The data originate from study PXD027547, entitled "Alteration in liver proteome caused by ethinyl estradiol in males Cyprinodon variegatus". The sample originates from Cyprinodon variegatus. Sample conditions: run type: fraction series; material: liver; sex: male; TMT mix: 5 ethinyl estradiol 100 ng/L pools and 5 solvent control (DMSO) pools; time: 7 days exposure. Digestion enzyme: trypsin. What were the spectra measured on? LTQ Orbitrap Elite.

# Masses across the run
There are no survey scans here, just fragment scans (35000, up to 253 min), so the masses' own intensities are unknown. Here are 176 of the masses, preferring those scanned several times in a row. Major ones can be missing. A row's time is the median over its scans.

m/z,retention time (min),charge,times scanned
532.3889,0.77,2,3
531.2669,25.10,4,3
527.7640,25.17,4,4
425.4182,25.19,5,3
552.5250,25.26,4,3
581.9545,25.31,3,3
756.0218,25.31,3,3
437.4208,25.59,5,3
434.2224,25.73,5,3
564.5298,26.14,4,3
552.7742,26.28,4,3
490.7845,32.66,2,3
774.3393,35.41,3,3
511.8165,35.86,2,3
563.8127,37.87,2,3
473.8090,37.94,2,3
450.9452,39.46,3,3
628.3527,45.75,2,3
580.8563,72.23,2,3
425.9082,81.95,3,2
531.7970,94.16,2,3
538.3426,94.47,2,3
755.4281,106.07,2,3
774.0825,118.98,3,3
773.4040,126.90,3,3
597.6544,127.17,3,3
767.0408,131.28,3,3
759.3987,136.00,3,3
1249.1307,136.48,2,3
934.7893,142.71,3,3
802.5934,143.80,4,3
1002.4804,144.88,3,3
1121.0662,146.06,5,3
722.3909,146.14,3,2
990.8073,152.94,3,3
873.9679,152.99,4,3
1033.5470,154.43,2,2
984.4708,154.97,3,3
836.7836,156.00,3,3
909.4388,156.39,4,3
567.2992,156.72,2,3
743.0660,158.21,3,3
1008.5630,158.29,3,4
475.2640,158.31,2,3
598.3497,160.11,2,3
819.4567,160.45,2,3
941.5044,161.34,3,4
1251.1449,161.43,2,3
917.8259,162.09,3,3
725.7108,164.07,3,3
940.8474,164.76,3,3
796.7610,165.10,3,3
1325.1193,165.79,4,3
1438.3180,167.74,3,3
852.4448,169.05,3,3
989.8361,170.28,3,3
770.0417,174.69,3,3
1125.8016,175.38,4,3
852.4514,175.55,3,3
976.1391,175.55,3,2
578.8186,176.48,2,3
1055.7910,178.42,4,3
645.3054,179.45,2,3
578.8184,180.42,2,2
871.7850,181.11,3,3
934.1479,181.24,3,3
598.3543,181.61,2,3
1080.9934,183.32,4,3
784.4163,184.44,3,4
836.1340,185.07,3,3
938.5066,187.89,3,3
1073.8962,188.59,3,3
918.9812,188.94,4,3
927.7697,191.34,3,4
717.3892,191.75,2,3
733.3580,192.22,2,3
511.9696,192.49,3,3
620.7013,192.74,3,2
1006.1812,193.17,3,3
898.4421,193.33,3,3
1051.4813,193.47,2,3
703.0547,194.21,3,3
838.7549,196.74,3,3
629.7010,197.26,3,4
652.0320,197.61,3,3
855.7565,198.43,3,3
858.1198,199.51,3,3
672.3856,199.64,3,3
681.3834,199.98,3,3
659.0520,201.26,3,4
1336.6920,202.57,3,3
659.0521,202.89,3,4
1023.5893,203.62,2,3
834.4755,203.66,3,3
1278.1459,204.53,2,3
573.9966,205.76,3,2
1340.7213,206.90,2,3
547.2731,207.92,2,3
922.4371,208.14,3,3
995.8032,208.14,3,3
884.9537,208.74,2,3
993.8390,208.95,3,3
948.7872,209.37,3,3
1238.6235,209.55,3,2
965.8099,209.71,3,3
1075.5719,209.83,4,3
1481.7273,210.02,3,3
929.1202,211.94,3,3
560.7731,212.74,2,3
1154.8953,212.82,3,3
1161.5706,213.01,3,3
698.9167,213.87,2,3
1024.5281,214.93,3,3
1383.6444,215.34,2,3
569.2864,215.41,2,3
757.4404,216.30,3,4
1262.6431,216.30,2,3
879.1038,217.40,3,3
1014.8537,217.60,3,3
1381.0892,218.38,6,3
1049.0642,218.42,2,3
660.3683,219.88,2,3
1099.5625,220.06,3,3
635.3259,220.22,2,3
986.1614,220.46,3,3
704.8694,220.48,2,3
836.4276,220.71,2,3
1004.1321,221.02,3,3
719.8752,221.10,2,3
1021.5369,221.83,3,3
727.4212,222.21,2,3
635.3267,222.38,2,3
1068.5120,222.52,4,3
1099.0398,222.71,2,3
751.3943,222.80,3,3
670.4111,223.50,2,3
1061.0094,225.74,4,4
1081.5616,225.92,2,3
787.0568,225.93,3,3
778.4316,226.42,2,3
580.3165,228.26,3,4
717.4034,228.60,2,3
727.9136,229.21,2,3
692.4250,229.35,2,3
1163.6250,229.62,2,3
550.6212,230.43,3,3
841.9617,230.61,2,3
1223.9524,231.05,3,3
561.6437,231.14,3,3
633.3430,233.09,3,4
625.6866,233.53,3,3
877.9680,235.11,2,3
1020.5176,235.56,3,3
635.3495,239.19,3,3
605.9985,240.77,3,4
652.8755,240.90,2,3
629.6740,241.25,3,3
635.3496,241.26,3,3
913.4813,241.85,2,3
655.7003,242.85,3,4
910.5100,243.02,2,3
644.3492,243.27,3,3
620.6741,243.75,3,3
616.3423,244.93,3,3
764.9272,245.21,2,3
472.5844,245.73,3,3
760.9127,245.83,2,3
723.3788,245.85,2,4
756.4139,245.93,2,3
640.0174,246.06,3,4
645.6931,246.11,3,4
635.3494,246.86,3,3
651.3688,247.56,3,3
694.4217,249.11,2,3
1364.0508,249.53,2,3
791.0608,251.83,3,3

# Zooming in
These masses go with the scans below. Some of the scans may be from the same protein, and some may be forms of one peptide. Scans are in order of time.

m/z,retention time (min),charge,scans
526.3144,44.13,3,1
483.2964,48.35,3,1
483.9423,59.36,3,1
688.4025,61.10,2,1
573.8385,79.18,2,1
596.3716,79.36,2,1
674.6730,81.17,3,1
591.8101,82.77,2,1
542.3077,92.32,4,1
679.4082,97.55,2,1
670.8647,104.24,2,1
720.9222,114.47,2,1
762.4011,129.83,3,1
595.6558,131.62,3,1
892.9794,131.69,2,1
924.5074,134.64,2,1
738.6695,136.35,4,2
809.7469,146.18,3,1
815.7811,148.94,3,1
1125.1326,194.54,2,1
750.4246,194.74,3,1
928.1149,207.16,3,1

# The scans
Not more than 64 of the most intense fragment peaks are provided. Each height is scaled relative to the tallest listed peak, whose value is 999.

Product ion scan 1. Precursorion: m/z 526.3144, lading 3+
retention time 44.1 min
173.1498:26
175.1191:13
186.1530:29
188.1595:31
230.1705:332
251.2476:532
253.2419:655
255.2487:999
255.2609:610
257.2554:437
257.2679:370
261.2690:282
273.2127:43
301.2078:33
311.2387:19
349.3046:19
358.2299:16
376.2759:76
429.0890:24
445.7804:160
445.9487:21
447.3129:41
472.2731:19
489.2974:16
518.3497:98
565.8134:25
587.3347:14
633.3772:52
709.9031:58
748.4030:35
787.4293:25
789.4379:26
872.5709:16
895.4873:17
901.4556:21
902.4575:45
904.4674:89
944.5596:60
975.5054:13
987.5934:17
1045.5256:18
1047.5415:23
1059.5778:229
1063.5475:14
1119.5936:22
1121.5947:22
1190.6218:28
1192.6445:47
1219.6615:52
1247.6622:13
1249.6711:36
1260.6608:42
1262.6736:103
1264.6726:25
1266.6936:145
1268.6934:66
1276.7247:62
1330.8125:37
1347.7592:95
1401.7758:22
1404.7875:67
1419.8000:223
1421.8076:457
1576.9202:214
Explained peaks: 376.2759 [y1], 447.3129 [y2], 518.3497 [y3], 633.3772 [y4], 748.4030 [y5], 1276.7247 [y8], 301.2078 [b1], 358.2299 [b2], 472.2731 [b3], 944.5596 [b5], 1059.5778 [b6], 565.8134 [b7^2+], 273.2127 [a1], 1576.9202 [precursor], 230.1705 [cleaved tag]
Top hit: [+229.1629]-AGNK[+229.1629]DDAAK[+229.1629]
Posterior probability: 0.90
Protein: Transmembrane 9 superfamily member (A0A3Q2E013)

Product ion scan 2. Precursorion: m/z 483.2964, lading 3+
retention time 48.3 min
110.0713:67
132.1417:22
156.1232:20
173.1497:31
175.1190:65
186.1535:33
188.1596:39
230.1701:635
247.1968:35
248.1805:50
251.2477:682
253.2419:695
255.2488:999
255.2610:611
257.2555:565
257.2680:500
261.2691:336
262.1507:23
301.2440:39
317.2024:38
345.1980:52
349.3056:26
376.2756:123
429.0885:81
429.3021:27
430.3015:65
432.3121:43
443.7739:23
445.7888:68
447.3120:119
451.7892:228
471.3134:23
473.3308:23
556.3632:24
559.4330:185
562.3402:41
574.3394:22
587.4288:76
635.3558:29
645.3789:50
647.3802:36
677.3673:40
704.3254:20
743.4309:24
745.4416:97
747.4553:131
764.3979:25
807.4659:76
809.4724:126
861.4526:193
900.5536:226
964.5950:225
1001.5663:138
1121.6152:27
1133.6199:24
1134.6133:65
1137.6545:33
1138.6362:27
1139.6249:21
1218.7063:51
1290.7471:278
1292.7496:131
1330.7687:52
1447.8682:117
Explained peaks: 376.2756 [y1], 447.3120 [y2], 562.3402 [y3], 677.3673 [y4], 764.3979 [y5], 861.4526 [y6], 587.4288 [b1], 443.7739 [b4^2+], 1001.5663 [b5], 429.3021 [y2-18], 559.4330 [a1], 1447.8682 [precursor], 230.1701 [cleaved tag]
Top hit: [+229.1629]-K[+229.1629]PSN[+0.9840]DAK[+229.1629]
Posterior probability: 0.90
Protein: Protein disulfide-isomerase A4 (A0A3Q2CL01)

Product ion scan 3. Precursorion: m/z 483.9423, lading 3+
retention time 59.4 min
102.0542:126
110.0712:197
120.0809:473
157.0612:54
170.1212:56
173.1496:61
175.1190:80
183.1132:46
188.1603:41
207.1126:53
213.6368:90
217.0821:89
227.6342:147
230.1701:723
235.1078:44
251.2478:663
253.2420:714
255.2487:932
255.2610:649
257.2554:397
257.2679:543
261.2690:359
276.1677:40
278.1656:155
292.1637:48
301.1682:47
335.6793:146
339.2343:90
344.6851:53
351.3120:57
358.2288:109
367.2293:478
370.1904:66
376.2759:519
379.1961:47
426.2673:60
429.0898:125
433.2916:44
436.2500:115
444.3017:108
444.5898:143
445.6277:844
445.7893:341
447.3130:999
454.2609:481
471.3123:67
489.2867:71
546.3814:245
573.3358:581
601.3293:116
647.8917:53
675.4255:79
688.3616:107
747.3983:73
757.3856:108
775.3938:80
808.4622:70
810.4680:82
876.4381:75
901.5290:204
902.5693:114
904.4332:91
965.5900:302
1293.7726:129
Explained peaks: 376.2759 [y1], 447.3130 [y2], 546.3814 [y3], 675.4255 [y4], 367.2293 [b1], 454.2609 [b2], 227.6342 [b2^2+], 601.3293 [b3], 301.1682 [b3^2+], 688.3616 [b4], 344.6851 [b4^2+], 775.3938 [b5], 904.4332 [b6], 436.2500 [b2-18], 292.1637 [b3-18^2+], 335.6793 [b4-18^2+], 757.3856 [b5-18], 379.1961 [b5-18^2+], 339.2343 [a1], 426.2673 [a2], 573.3358 [a3], 747.3983 [a5], 876.4381 [a6], 102.0542 [Imm-E], 110.0712 [Imm-H], 120.0809 [Imm-F], 230.1701 [cleaved tag]
Top hit: [+229.1629]-HSFSSEVAK[+229.1629]
Posterior probability: 0.99
Protein: Protein disulfide-isomerase A4 (A0A3Q2CL01)

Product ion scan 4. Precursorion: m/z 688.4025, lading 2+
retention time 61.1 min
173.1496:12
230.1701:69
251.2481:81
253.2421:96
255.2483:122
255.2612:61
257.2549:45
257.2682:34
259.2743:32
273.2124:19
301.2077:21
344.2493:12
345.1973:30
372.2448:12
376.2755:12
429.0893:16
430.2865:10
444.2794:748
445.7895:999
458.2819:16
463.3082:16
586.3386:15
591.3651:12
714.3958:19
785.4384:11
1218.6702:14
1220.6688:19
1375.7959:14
Explained peaks: 376.2755 [y1], 463.3082 [y2], 591.3651 [y3], 345.1973 [b1], 458.2819 [b2], 586.3386 [b3], 714.3958 [b4], 785.4384 [b5], 430.2865 [a2], 1375.7959 [precursor], 230.1701 [cleaved tag]
Top hit: [+229.1629]-DLQQAQSK[+229.1629]
Posterior probability: 0.90
Protein: Optineurin (A0A3Q2DNE4)

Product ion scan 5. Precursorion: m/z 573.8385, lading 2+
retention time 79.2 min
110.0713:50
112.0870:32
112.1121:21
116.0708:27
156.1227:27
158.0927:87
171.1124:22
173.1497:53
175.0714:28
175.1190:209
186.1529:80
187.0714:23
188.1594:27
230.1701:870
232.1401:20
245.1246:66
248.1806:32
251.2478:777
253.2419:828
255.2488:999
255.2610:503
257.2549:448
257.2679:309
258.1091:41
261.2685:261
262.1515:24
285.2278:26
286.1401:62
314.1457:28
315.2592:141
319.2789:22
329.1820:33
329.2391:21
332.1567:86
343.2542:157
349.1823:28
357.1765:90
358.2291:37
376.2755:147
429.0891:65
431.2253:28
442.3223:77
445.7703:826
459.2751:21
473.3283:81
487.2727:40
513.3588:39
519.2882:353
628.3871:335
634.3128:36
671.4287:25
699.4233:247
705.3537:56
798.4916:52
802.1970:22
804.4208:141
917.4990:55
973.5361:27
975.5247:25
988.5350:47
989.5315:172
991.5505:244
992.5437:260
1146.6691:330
Explained peaks: 175.1190 [y1], 262.1515 [y2], 349.1823 [y3], 519.2882 [y5], 634.3128 [y6], 705.3537 [y7], 804.4208 [y8], 343.2542 [b1], 442.3223 [b2], 513.3588 [b3], 628.3871 [b4], 699.4233 [b5], 798.4916 [b6], 158.0927 [y1-17], 245.1246 [y2-17], 332.1567 [y3-17], 431.2253 [y4-17], 315.2592 [a1], 671.4287 [a5], 1146.6691 [precursor], 258.1091 [int ADA], 286.1401 [int VAD], 357.1765 [int VADA], 112.0870 [Imm-R-17], 230.1701 [cleaved tag]
Top hit: [+229.1629]-IVADAVSSR
Posterior probability: 0.99
Protein: Isochorismatase domain containing 2 (A0A3Q2FC95)

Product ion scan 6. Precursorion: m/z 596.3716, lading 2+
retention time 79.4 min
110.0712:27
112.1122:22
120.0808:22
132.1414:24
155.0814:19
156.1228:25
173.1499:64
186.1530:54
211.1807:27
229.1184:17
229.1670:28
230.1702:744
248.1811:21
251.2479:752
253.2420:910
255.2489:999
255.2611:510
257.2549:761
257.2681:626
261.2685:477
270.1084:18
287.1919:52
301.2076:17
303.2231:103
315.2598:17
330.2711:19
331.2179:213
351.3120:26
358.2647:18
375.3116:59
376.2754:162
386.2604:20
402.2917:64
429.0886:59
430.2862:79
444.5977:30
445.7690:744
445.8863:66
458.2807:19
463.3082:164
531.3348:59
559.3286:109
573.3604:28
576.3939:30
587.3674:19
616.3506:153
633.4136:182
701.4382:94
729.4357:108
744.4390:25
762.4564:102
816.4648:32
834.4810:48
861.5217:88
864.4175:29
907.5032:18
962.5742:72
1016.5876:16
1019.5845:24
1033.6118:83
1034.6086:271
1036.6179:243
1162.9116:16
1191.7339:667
Explained peaks: 376.2754 [y1], 463.3082 [y2], 576.3939 [y3], 633.4136 [y4], 762.4564 [y5], 861.5217 [y6], 331.2179 [b1], 430.2862 [b2], 559.3286 [b3], 616.3506 [b4], 729.4357 [b5], 816.4648 [b6], 358.2647 [y1-18], 744.4390 [y5-18], 303.2231 [a1], 402.2917 [a2], 531.3348 [a3], 701.4382 [a5], 587.3674 [precursor-18^2+], 1191.7339 [precursor], 230.1702 [cleaved tag]
Top hit: [+229.1629]-TVEGLSK[+229.1629]
Posterior probability: 0.99
Protein: Protein disulfide-isomerase A4 (A0A3Q2CL01)

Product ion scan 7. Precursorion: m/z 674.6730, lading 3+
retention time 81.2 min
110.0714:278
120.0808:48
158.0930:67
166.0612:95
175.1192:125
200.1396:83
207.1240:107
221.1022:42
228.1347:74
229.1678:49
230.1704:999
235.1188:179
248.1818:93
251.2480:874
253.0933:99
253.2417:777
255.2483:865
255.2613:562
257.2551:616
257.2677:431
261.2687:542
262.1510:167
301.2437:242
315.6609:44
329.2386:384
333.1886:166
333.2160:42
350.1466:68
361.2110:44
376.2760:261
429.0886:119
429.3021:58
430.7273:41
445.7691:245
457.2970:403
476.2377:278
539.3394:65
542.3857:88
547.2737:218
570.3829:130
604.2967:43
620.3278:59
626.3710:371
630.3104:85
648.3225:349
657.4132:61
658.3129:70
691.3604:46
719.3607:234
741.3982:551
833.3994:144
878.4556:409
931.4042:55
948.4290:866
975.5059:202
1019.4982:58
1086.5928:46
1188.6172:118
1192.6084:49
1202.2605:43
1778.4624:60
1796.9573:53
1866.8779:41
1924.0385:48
Explained peaks: 376.2760 [y1], 539.3394 [y2], 626.3710 [y3], 741.3982 [y4], 878.4556 [y5], 975.5059 [y6], 361.2110 [b1], 476.2377 [b2], 547.2737 [b3], 648.3225 [b4], 719.3607 [b5], 833.3994 [b6], 948.4290 [b7], 430.7273 [y5-18^2+], 630.3104 [b4-18], 931.4042 [b7-17], 333.2160 [a1], 620.3278 [a4], 691.3604 [a5], 350.1466 [int PHD], 110.0714 [Imm-H], 230.1704 [cleaved tag]
Top hit: [+229.1629]-MDATANDVPHDSYK[+229.1629]
Posterior probability: 0.99
Protein: Protein disulfide-isomerase A4 (A0A3Q2CL01)

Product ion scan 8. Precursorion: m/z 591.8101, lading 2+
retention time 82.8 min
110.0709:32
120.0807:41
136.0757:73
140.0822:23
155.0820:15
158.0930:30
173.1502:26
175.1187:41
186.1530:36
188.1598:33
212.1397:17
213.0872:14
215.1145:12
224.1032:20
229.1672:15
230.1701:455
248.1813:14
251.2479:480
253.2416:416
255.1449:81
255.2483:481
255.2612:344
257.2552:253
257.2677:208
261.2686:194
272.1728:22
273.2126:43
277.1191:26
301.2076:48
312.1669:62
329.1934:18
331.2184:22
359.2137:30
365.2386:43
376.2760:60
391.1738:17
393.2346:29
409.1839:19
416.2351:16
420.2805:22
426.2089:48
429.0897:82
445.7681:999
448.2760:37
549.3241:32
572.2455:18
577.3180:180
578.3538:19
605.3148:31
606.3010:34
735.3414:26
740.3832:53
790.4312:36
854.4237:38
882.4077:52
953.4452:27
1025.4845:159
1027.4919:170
Explained peaks: 175.1187 [y1], 272.1728 [y2], 329.1934 [y3], 606.3010 [y5], 735.3414 [y6], 882.4077 [y7], 301.2076 [b1], 448.2760 [b2], 577.3180 [b3], 740.3832 [b4], 854.4237 [b5], 158.0930 [y1-17], 255.1449 [y2-17], 312.1669 [y3-17], 426.2089 [y4-17], 273.2126 [a1], 420.2805 [a2], 549.3241 [a3], 120.0807 [Imm-F], 136.0757 [Imm-Y], 230.1701 [cleaved tag]
Top hit: [+229.1629]-AFEYNGPR
Posterior probability: 0.99
Protein: Protein disulfide-isomerase A4 (A0A3Q2CL01)

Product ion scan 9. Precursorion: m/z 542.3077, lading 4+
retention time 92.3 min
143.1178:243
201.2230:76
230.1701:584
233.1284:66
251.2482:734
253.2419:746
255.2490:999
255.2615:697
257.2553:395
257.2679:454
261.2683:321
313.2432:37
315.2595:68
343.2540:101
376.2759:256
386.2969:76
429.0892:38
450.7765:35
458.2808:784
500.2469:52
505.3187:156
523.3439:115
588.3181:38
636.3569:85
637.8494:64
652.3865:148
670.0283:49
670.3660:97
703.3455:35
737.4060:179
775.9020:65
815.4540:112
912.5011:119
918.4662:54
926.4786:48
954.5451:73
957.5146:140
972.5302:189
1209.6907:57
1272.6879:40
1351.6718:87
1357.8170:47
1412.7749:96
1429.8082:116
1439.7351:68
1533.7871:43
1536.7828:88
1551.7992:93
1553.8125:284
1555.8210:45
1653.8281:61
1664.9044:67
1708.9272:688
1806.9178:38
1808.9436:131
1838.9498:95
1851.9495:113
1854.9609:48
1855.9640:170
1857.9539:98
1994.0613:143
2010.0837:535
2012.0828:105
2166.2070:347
Explained peaks: 376.2759 [y1], 505.3187 [y2], 636.3569 [y3], 737.4060 [y4], 1209.6907 [y6], 1439.7351 [y8], 1708.9272 [y10], 343.2540 [b1], 458.2808 [b2], 957.5146 [b6], 1429.8082 [b8], 1806.9178 [y11-17], 1412.7749 [b8-17], 315.2595 [a1], 2166.2070 [precursor], 500.2469 [int DLRD], 588.3181 [int DDK[+229.1629]], 703.3455 [int DDK[+229.1629]D], 230.1701 [cleaved tag]
Top hit: [+229.1629]-LDLRDDK[+229.1629]DTMEK[+229.1629]
Posterior probability: 0.99
Protein: small monomeric GTPase (A0A3Q2DB59)

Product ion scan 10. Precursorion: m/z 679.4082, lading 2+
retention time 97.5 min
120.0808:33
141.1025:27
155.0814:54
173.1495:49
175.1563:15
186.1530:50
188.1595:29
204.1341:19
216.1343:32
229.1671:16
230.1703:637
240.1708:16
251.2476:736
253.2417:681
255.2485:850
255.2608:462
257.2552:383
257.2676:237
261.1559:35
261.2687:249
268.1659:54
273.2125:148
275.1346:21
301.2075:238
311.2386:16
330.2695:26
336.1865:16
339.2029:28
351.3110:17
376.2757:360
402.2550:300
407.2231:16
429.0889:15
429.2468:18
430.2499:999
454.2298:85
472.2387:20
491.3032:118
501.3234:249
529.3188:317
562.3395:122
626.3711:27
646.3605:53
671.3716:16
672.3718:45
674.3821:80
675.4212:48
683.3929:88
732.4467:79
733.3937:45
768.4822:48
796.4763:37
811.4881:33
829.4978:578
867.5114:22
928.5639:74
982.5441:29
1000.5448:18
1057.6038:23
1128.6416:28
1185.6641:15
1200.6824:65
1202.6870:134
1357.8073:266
Explained peaks: 376.2757 [y1], 491.3032 [y2], 562.3395 [y3], 675.4212 [y4], 732.4467 [y5], 829.4978 [y6], 928.5639 [y7], 1057.6038 [y8], 301.2075 [b1], 430.2499 [b2], 529.3188 [b3], 626.3711 [b4], 683.3929 [b5], 796.4763 [b6], 867.5114 [b7], 982.5441 [b8], 811.4881 [y6-18], 273.2125 [a1], 402.2550 [a2], 501.3234 [a3], 768.4822 [a6], 1357.8073 [precursor], 155.0814 [int PG], 268.1659 [int PGL], 339.2029 [int PGLA], 454.2298 [int PGLAD], 230.1703 [cleaved tag]
Top hit: [+229.1629]-AEVPGLADK[+229.1629]
Posterior probability: 0.99
Protein: Protein S100 (A0A3Q2DJY3)

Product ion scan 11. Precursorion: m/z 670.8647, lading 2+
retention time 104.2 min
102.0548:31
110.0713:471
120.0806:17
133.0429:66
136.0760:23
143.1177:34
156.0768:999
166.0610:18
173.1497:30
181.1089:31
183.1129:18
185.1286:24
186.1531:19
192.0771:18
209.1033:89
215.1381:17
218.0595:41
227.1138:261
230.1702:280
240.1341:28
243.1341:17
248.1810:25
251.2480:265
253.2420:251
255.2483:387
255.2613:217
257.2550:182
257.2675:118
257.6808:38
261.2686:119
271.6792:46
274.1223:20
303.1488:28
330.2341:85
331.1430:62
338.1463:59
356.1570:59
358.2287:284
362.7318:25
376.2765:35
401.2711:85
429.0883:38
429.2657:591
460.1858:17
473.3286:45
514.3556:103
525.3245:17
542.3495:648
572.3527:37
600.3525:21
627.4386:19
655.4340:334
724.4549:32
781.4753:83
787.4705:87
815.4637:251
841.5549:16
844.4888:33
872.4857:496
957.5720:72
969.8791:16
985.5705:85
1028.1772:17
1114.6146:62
Explained peaks: 156.0768 [y1], 227.1138 [y2], 356.1570 [y3], 358.2287 [b1], 429.2657 [b2], 542.3495 [b3], 655.4340 [b4], 815.4637 [b5], 872.4857 [b6], 985.5705 [b7], 1114.6146 [b8], 209.1033 [y2-18], 338.1463 [y3-18], 525.3245 [b3-17], 330.2341 [a1], 401.2711 [a2], 514.3556 [a3], 627.4386 [a4], 787.4705 [a5], 844.4888 [a6], 957.5720 [a7], 185.1286 [int AI], 215.1381 [int IE-28], 218.0595 [int C[+57.0215]G], 243.1341 [int IE], 274.1223 [int LC[+57.0215]], 331.1430 [int LC[+57.0215]G], 460.1858 [int C[+57.0215]GIE], 102.0548 [Imm-E], 110.0713 [Imm-H], 133.0429 [Imm-C(cam)], 230.1702 [cleaved tag]
Top hit: [+229.1629]-QAILC[+57.0215]GIEAH
Posterior probability: 0.99
Protein: Isochorismatase domain containing 2 (A0A3Q2FC95)

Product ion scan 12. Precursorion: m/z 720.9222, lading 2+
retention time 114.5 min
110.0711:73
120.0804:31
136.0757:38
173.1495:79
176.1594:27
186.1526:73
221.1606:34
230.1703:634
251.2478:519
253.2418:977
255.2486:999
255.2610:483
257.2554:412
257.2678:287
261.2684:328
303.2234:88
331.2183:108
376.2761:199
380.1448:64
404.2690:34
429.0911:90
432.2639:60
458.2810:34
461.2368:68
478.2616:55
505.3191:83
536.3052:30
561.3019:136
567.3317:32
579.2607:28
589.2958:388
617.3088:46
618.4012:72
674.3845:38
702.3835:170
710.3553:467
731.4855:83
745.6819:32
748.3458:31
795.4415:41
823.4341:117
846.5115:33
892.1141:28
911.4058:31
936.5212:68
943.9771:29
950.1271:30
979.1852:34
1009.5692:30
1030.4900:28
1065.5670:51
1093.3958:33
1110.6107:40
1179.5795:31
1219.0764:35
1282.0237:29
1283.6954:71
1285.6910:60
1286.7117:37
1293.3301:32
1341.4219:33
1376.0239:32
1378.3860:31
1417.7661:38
Explained peaks: 376.2761 [y1], 505.3191 [y2], 618.4012 [y3], 731.4855 [y4], 846.5115 [y5], 1009.5692 [y6], 1110.6107 [y7], 331.2183 [b1], 432.2639 [b2], 710.3553 [b4], 823.4341 [b5], 936.5212 [b6], 1065.5670 [b7], 303.2234 [a1], 404.2690 [a2], 567.3317 [a3], 795.4415 [a5], 136.0757 [Imm-Y], 230.1703 [cleaved tag]
Top hit: [+229.1629]-TTYDLLEK[+229.1629]
Posterior probability: 0.99
Protein: Isochorismatase domain containing 2 (A0A3Q2FC95)

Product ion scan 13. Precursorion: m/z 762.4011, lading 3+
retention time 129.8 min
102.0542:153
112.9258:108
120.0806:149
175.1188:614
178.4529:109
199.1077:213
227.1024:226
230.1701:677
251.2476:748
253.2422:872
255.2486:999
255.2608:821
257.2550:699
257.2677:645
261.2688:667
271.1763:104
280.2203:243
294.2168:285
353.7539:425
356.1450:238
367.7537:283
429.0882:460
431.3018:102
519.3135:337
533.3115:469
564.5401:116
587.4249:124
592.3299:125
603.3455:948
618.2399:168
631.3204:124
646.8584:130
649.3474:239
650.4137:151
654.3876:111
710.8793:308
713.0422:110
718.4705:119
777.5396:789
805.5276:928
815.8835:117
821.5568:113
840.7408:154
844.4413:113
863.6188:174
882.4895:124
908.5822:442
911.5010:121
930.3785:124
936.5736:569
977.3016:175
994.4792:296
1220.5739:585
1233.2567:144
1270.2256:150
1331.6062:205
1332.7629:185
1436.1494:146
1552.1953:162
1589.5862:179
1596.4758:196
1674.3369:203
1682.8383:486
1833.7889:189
Explained peaks: 175.1188 [y1], 603.3455 [y5], 994.4792 [y8], 1220.5739 [y10], 587.4249 [b1], 294.2168 [b1^2+], 367.7537 [b2^2+], 805.5276 [b3], 936.5736 [b4], 533.3115 [b5^2+], 710.8793 [b8^2+], 1682.8383 [b10], 271.1763 [y2-17], 1331.6062 [y11-18], 777.5396 [a3], 908.5822 [a4], 356.1450 [int EPE], 618.2399 [int PEEFD], 102.0542 [Imm-E], 120.0806 [Imm-F], 230.1701 [cleaved tag]
Top hit: [+229.1629]-K[+229.1629]FAMEPEEFDSEVLR
Posterior probability: 0.99
Protein: Protein disulfide-isomerase A4 (A0A3Q2CL01)

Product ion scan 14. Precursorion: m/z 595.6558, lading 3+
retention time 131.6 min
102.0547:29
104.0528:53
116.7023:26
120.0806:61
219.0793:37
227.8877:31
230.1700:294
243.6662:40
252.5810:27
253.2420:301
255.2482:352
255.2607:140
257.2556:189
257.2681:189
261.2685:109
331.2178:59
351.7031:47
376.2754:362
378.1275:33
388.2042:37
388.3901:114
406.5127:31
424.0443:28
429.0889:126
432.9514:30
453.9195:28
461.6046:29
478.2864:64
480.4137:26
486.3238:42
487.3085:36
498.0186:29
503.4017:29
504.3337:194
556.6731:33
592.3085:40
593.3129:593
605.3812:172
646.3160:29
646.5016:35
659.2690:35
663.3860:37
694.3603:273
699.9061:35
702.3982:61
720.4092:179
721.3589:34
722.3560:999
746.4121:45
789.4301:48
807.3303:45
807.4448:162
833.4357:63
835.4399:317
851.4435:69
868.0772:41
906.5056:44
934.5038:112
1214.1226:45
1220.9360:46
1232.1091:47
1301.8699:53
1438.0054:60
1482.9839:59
Explained peaks: 376.2754 [y1], 504.3337 [y2], 605.3812 [y3], 720.4092 [y4], 851.4435 [y5], 331.2178 [b1], 478.2864 [b2], 593.3129 [b3], 722.3560 [b4], 835.4399 [b5], 934.5038 [b6], 486.3238 [y2-18], 487.3085 [y2-17], 702.3982 [y4-18], 351.7031 [y4-18^2+], 833.4357 [y5-18], 694.3603 [a4], 807.4448 [a5], 102.0547 [Imm-E], 104.0528 [Imm-M], 120.0806 [Imm-F], 230.1700 [cleaved tag]
Top hit: [+229.1629]-TFDEIVMDTQK[+229.1629]
Posterior probability: 0.99
Protein: Protein disulfide-isomerase A4 (A0A3Q2CL01)

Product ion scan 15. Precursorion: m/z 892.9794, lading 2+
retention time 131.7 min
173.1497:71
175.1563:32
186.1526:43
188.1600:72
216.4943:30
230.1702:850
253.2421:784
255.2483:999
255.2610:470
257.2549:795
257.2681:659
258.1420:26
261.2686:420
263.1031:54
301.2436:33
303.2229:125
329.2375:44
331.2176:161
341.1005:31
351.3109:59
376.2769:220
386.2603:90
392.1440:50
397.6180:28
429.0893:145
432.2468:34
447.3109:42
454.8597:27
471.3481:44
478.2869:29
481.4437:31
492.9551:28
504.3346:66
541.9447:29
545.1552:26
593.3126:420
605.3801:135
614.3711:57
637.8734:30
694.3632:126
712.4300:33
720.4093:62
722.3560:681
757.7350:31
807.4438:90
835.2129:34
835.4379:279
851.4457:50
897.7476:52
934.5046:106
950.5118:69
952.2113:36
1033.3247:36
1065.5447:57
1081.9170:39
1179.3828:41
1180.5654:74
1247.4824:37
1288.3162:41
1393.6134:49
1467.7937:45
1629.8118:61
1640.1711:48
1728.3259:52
The same neutral mass as scan 14, in a different charge state and at about the same time. Recurring here: that scan's b4, b5, b6, y1, y2, y3, y4 and y5.
Explained peaks: 376.2769 [y1], 504.3346 [y2], 605.3801 [y3], 720.4093 [y4], 851.4457 [y5], 950.5118 [y6], 331.2176 [b1], 478.2869 [b2], 593.3126 [b3], 722.3560 [b4], 835.4379 [b5], 934.5046 [b6], 1065.5447 [b7], 1180.5654 [b8], 303.2229 [a1], 694.3632 [a4], 807.4438 [a5], 392.1440 [int FDE], 230.1702 [cleaved tag]
Top hit: [+229.1629]-TFDEIVMDTQK[+229.1629]
Posterior probability: 0.99
Protein: Protein disulfide-isomerase A4 (A0A3Q2CL01)

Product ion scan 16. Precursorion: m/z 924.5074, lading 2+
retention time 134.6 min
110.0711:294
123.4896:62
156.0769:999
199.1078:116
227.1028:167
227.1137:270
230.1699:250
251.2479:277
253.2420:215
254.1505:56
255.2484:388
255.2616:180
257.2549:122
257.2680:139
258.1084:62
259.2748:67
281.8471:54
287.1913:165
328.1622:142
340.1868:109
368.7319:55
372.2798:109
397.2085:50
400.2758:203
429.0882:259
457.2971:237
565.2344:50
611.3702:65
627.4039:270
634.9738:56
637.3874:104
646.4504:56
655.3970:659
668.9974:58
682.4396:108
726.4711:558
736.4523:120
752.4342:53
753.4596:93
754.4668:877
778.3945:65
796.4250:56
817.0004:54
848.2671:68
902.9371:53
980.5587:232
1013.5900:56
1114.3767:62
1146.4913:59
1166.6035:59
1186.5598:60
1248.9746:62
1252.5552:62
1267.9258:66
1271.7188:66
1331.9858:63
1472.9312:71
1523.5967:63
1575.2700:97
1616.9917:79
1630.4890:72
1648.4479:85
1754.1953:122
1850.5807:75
Explained peaks: 156.0769 [y1], 227.1137 [y2], 328.1622 [y3], 287.1913 [b1], 400.2758 [b2], 457.2971 [b3], 655.3970 [b5], 754.4668 [b6], 980.5587 [b8], 637.3874 [b5-18], 736.4523 [b6-18], 372.2798 [a2], 627.4039 [a5], 726.4711 [a6], 199.1078 [int PT], 227.1028 [int PE], 258.1084 [int GAE], 340.1868 [int PEL], 397.2085 [int PELG], 110.0711 [Imm-H], 230.1699 [cleaved tag]
Top hit: [+229.1629]-GLGPTVPELGAEGLTAH
Posterior probability: 0.99
Protein: Isochorismatase domain containing 2 (A0A3Q2FC95)

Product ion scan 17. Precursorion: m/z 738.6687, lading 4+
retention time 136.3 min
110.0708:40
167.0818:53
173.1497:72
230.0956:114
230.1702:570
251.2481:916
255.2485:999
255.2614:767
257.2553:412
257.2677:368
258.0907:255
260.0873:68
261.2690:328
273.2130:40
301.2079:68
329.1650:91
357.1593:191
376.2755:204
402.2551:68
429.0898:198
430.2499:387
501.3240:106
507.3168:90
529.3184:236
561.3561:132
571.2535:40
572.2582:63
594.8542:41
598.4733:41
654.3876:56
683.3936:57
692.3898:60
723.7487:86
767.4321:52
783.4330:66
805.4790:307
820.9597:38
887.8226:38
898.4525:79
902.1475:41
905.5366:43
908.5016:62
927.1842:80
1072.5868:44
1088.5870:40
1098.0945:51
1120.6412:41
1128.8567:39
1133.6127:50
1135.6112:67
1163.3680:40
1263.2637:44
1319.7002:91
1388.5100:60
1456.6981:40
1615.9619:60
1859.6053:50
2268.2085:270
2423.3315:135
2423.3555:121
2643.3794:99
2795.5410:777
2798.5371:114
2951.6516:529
Against scan 10, the neutral mass is about 1593.84 Da heavier. The peaks in common include that scan's b1, b2, b3, b5 and y1. Shifted by that mass: that scan's y6 to 2423.3555 (y15 here).
Explained peaks: 376.2755 [y1], 507.3168 [y2], 654.3876 [y3], 783.4330 [y4], 898.4525 [y5], 2423.3555 [y15], 301.2079 [b1], 430.2499 [b2], 529.3184 [b3], 683.3936 [b5], 723.7487 [b14^3+], 273.2130 [a1], 402.2551 [a2], 501.3240 [a3], 2951.6516 [precursor], 230.1702 [cleaved tag]
Top hit: [+229.1629]-AEVPGLADK[+229.1629]K[+229.1629]EEVDEFMK[+229.1629]
Posterior probability: 0.99
Protein: Protein S100 (A0A3Q2DJY3)

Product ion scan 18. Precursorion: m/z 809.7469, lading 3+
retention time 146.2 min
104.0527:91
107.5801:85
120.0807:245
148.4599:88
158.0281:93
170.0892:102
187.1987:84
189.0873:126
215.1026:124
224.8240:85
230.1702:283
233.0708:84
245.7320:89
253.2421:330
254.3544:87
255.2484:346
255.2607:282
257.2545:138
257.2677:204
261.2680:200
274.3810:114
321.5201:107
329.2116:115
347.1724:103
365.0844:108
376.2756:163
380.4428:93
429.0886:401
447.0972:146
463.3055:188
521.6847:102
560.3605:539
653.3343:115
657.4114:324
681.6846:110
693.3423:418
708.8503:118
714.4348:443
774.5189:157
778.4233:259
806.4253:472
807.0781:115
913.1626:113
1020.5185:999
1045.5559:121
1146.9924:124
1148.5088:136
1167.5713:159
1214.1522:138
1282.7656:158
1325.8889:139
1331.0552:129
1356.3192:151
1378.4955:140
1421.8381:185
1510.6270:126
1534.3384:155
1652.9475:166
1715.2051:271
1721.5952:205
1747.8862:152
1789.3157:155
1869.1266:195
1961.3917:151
Explained peaks: 376.2756 [y1], 463.3055 [y2], 560.3605 [y3], 657.4114 [y4], 329.2116 [y4^2+], 714.4348 [y5], 693.3423 [b4], 806.4253 [b5], 1020.5185 [b7], 104.0527 [Imm-M], 120.0807 [Imm-F], 230.1702 [cleaved tag]
Top hit: [+229.1629]-ENYGIVDFMSEQAGPPSK[+229.1629]
Posterior probability: 0.99
Protein: Protein disulfide-isomerase A4 (A0A3Q2CL01)

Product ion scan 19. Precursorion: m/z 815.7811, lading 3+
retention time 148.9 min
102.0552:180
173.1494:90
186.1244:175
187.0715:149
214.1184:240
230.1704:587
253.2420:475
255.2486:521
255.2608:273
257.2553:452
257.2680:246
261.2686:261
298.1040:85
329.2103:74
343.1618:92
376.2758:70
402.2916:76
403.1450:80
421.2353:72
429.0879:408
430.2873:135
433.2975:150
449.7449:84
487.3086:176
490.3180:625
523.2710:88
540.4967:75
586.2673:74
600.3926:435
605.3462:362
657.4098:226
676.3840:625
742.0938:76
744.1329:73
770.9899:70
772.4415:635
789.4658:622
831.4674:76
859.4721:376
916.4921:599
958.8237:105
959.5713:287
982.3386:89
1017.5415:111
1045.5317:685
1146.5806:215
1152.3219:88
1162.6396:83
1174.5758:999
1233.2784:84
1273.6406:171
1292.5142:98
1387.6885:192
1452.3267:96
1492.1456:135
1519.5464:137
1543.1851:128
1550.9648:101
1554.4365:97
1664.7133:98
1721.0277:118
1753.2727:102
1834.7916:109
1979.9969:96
Explained peaks: 376.2758 [y1], 433.2975 [y2], 490.3180 [y3], 605.3462 [y4], 676.3840 [y5], 789.4658 [y6], 959.5713 [y8], 430.2873 [b2], 487.3086 [b3], 600.3926 [b4], 657.4098 [b5], 772.4415 [b6], 859.4721 [b7], 916.4921 [b8], 1045.5317 [b9], 1174.5758 [b10], 1273.6406 [b11], 1387.6885 [b12], 402.2916 [a2], 1017.5415 [a9], 1146.5806 [a10], 186.1244 [int VN-28], 187.0715 [int GE], 214.1184 [int VN], 343.1618 [int EVN], 403.1450 [int SGEE], 102.0552 [Imm-E], 230.1704 [cleaved tag]
Top hit: [+229.1629]-SLGLGDSGEEVNVGILADGGK[+229.1629]
Posterior probability: 0.99
Protein: Protein disulfide-isomerase A4 (A0A3Q2CL01)

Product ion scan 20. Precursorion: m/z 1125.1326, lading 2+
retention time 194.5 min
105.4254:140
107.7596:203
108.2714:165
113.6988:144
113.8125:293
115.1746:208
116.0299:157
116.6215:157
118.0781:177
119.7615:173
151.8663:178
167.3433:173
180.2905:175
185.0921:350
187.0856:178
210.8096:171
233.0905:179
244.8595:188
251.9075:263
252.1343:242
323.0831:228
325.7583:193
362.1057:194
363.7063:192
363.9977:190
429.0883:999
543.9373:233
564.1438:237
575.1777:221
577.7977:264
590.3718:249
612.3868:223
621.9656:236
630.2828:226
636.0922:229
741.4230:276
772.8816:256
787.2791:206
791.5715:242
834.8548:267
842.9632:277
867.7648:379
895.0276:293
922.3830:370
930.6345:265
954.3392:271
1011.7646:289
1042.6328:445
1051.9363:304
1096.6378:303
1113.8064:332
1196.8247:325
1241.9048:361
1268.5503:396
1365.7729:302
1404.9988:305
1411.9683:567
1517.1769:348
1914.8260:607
Explained peaks: 590.3718 [y3], 1042.6328 [y7], 185.0921 [b2]
Top hit: [+42.0106]-AATPATNPSQLLPLELVDK[+229.1629]
Posterior probability: 0.60
Protein: U6 snRNA-associated Sm-like protein LSm5 (LSM5, A0A3Q2DQ55), if the peptide is right

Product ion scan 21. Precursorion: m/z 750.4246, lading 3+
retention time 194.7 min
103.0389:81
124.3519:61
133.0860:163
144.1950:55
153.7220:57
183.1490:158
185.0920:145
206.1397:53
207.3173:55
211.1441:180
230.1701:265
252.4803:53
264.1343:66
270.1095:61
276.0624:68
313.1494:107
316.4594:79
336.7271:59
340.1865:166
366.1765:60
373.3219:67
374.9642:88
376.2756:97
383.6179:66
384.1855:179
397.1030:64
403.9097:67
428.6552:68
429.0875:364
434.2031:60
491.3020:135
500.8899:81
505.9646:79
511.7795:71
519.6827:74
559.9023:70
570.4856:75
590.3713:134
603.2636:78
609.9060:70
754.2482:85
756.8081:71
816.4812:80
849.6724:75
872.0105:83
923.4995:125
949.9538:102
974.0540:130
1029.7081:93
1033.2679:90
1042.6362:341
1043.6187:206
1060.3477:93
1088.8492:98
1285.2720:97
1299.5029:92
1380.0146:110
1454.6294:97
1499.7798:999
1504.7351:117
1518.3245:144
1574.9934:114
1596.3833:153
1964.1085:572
Explained peaks: 376.2756 [y1], 491.3020 [y2], 590.3713 [y3], 1042.6362 [y7], 1964.1085 [y16], 185.0920 [b2], 974.0540 [y16-17^2+], 230.1701 [cleaved tag]
Top hit: [+42.0106]-AATPATNPSQLLPLELVDK[+229.1629]
Posterior probability: 0.90
Protein: U6 snRNA-associated Sm-like protein LSm5 (LSM5, A0A3Q2DQ55)

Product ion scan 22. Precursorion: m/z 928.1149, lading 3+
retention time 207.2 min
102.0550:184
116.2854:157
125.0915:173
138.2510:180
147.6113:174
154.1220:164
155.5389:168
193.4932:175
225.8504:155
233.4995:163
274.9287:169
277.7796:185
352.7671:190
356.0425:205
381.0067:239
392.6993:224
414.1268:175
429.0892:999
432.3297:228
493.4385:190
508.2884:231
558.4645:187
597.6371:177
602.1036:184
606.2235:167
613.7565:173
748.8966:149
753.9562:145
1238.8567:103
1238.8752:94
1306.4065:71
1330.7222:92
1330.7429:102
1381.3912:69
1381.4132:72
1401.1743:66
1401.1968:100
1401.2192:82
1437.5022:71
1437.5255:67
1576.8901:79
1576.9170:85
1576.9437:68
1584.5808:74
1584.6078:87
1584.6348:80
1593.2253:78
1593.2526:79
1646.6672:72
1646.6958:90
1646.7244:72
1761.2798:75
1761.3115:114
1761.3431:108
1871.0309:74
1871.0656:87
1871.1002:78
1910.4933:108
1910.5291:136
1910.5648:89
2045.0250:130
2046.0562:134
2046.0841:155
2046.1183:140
Explained peaks: no ion series assigned
Top hit: unidentified

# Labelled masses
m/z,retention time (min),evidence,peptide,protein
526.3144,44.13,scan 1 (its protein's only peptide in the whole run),[+229.1629]-AGNK[+229.1629]DDAAK[+229.1629],Transmembrane 9 superfamily member (A0A3Q2E013) (rests on one peptide)
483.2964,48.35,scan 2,[+229.1629]-K[+229.1629]PSN[+0.9840]DAK[+229.1629],Protein disulfide-isomerase A4 (A0A3Q2CL01)
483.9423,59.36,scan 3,[+229.1629]-HSFSSEVAK[+229.1629],Protein disulfide-isomerase A4 (A0A3Q2CL01)
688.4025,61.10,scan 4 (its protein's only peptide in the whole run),[+229.1629]-DLQQAQSK[+229.1629],Optineurin (A0A3Q2DNE4) (rests on one peptide)
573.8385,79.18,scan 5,[+229.1629]-IVADAVSSR,Isochorismatase domain containing 2 (A0A3Q2FC95)
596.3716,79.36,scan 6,[+229.1629]-TVEGLSK[+229.1629],Protein disulfide-isomerase A4 (A0A3Q2CL01)
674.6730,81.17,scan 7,[+229.1629]-MDATANDVPHDSYK[+229.1629],Protein disulfide-isomerase A4 (A0A3Q2CL01)
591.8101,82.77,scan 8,[+229.1629]-AFEYNGPR,Protein disulfide-isomerase A4 (A0A3Q2CL01)
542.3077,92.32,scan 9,[+229.1629]-LDLRDDK[+229.1629]DTMEK[+229.1629],small monomeric GTPase (A0A3Q2DB59)
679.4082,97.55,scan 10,[+229.1629]-AEVPGLADK[+229.1629],Protein S100 (A0A3Q2DJY3)
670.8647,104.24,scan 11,[+229.1629]-QAILC[+57.0215]GIEAH,Isochorismatase domain containing 2 (A0A3Q2FC95)
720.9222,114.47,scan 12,[+229.1629]-TTYDLLEK[+229.1629],Isochorismatase domain containing 2 (A0A3Q2FC95)
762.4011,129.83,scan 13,[+229.1629]-K[+229.1629]FAMEPEEFDSEVLR,Protein disulfide-isomerase A4 (A0A3Q2CL01)
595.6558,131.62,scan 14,[+229.1629]-TFDEIVMDTQK[+229.1629],Protein disulfide-isomerase A4 (A0A3Q2CL01)
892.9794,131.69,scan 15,[+229.1629]-TFDEIVMDTQK[+229.1629],Protein disulfide-isomerase A4 (A0A3Q2CL01)
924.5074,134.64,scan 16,[+229.1629]-GLGPTVPELGAEGLTAH,Isochorismatase domain containing 2 (A0A3Q2FC95)
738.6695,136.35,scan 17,[+229.1629]-AEVPGLADK[+229.1629]K[+229.1629]EEVDEFMK[+229.1629],Protein S100 (A0A3Q2DJY3)
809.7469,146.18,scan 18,[+229.1629]-ENYGIVDFMSEQAGPPSK[+229.1629],Protein disulfide-isomerase A4 (A0A3Q2CL01)
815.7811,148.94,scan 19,[+229.1629]-SLGLGDSGEEVNVGILADGGK[+229.1629],Protein disulfide-isomerase A4 (A0A3Q2CL01)
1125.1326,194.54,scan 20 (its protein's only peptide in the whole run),[+42.0106]-AATPATNPSQLLPLELVDK[+229.1629] (uncertain),"LSM5, if the peptide is right (rests on one peptide)"
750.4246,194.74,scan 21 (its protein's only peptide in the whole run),[+42.0106]-AATPATNPSQLLPLELVDK[+229.1629],LSM5 (rests on one peptide)
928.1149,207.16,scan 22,unknown,-

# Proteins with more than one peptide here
- Scans 2, 3, 6, 7, 8, 13, 14, 15, 18 and 19: 9 peptides of Protein disulfide-isomerase A4 (A0A3Q2CL01). These scans cover residues 255-280, 330-338, 393-399, 456-491, 526-536, 575-588 and 615-621 of its 636 residues.
- Scans 5, 11, 12 and 16: 4 peptides of Isochorismatase domain containing 2 (A0A3Q2FC95). These scans cover residues 42-58, 82-91, 97-104 and 110-118 of its 179 residues.
- Scans 10 and 17: 2 peptides of Protein S100 (A0A3Q2DJY3). These scans cover residues 39-56 of its 86 residues.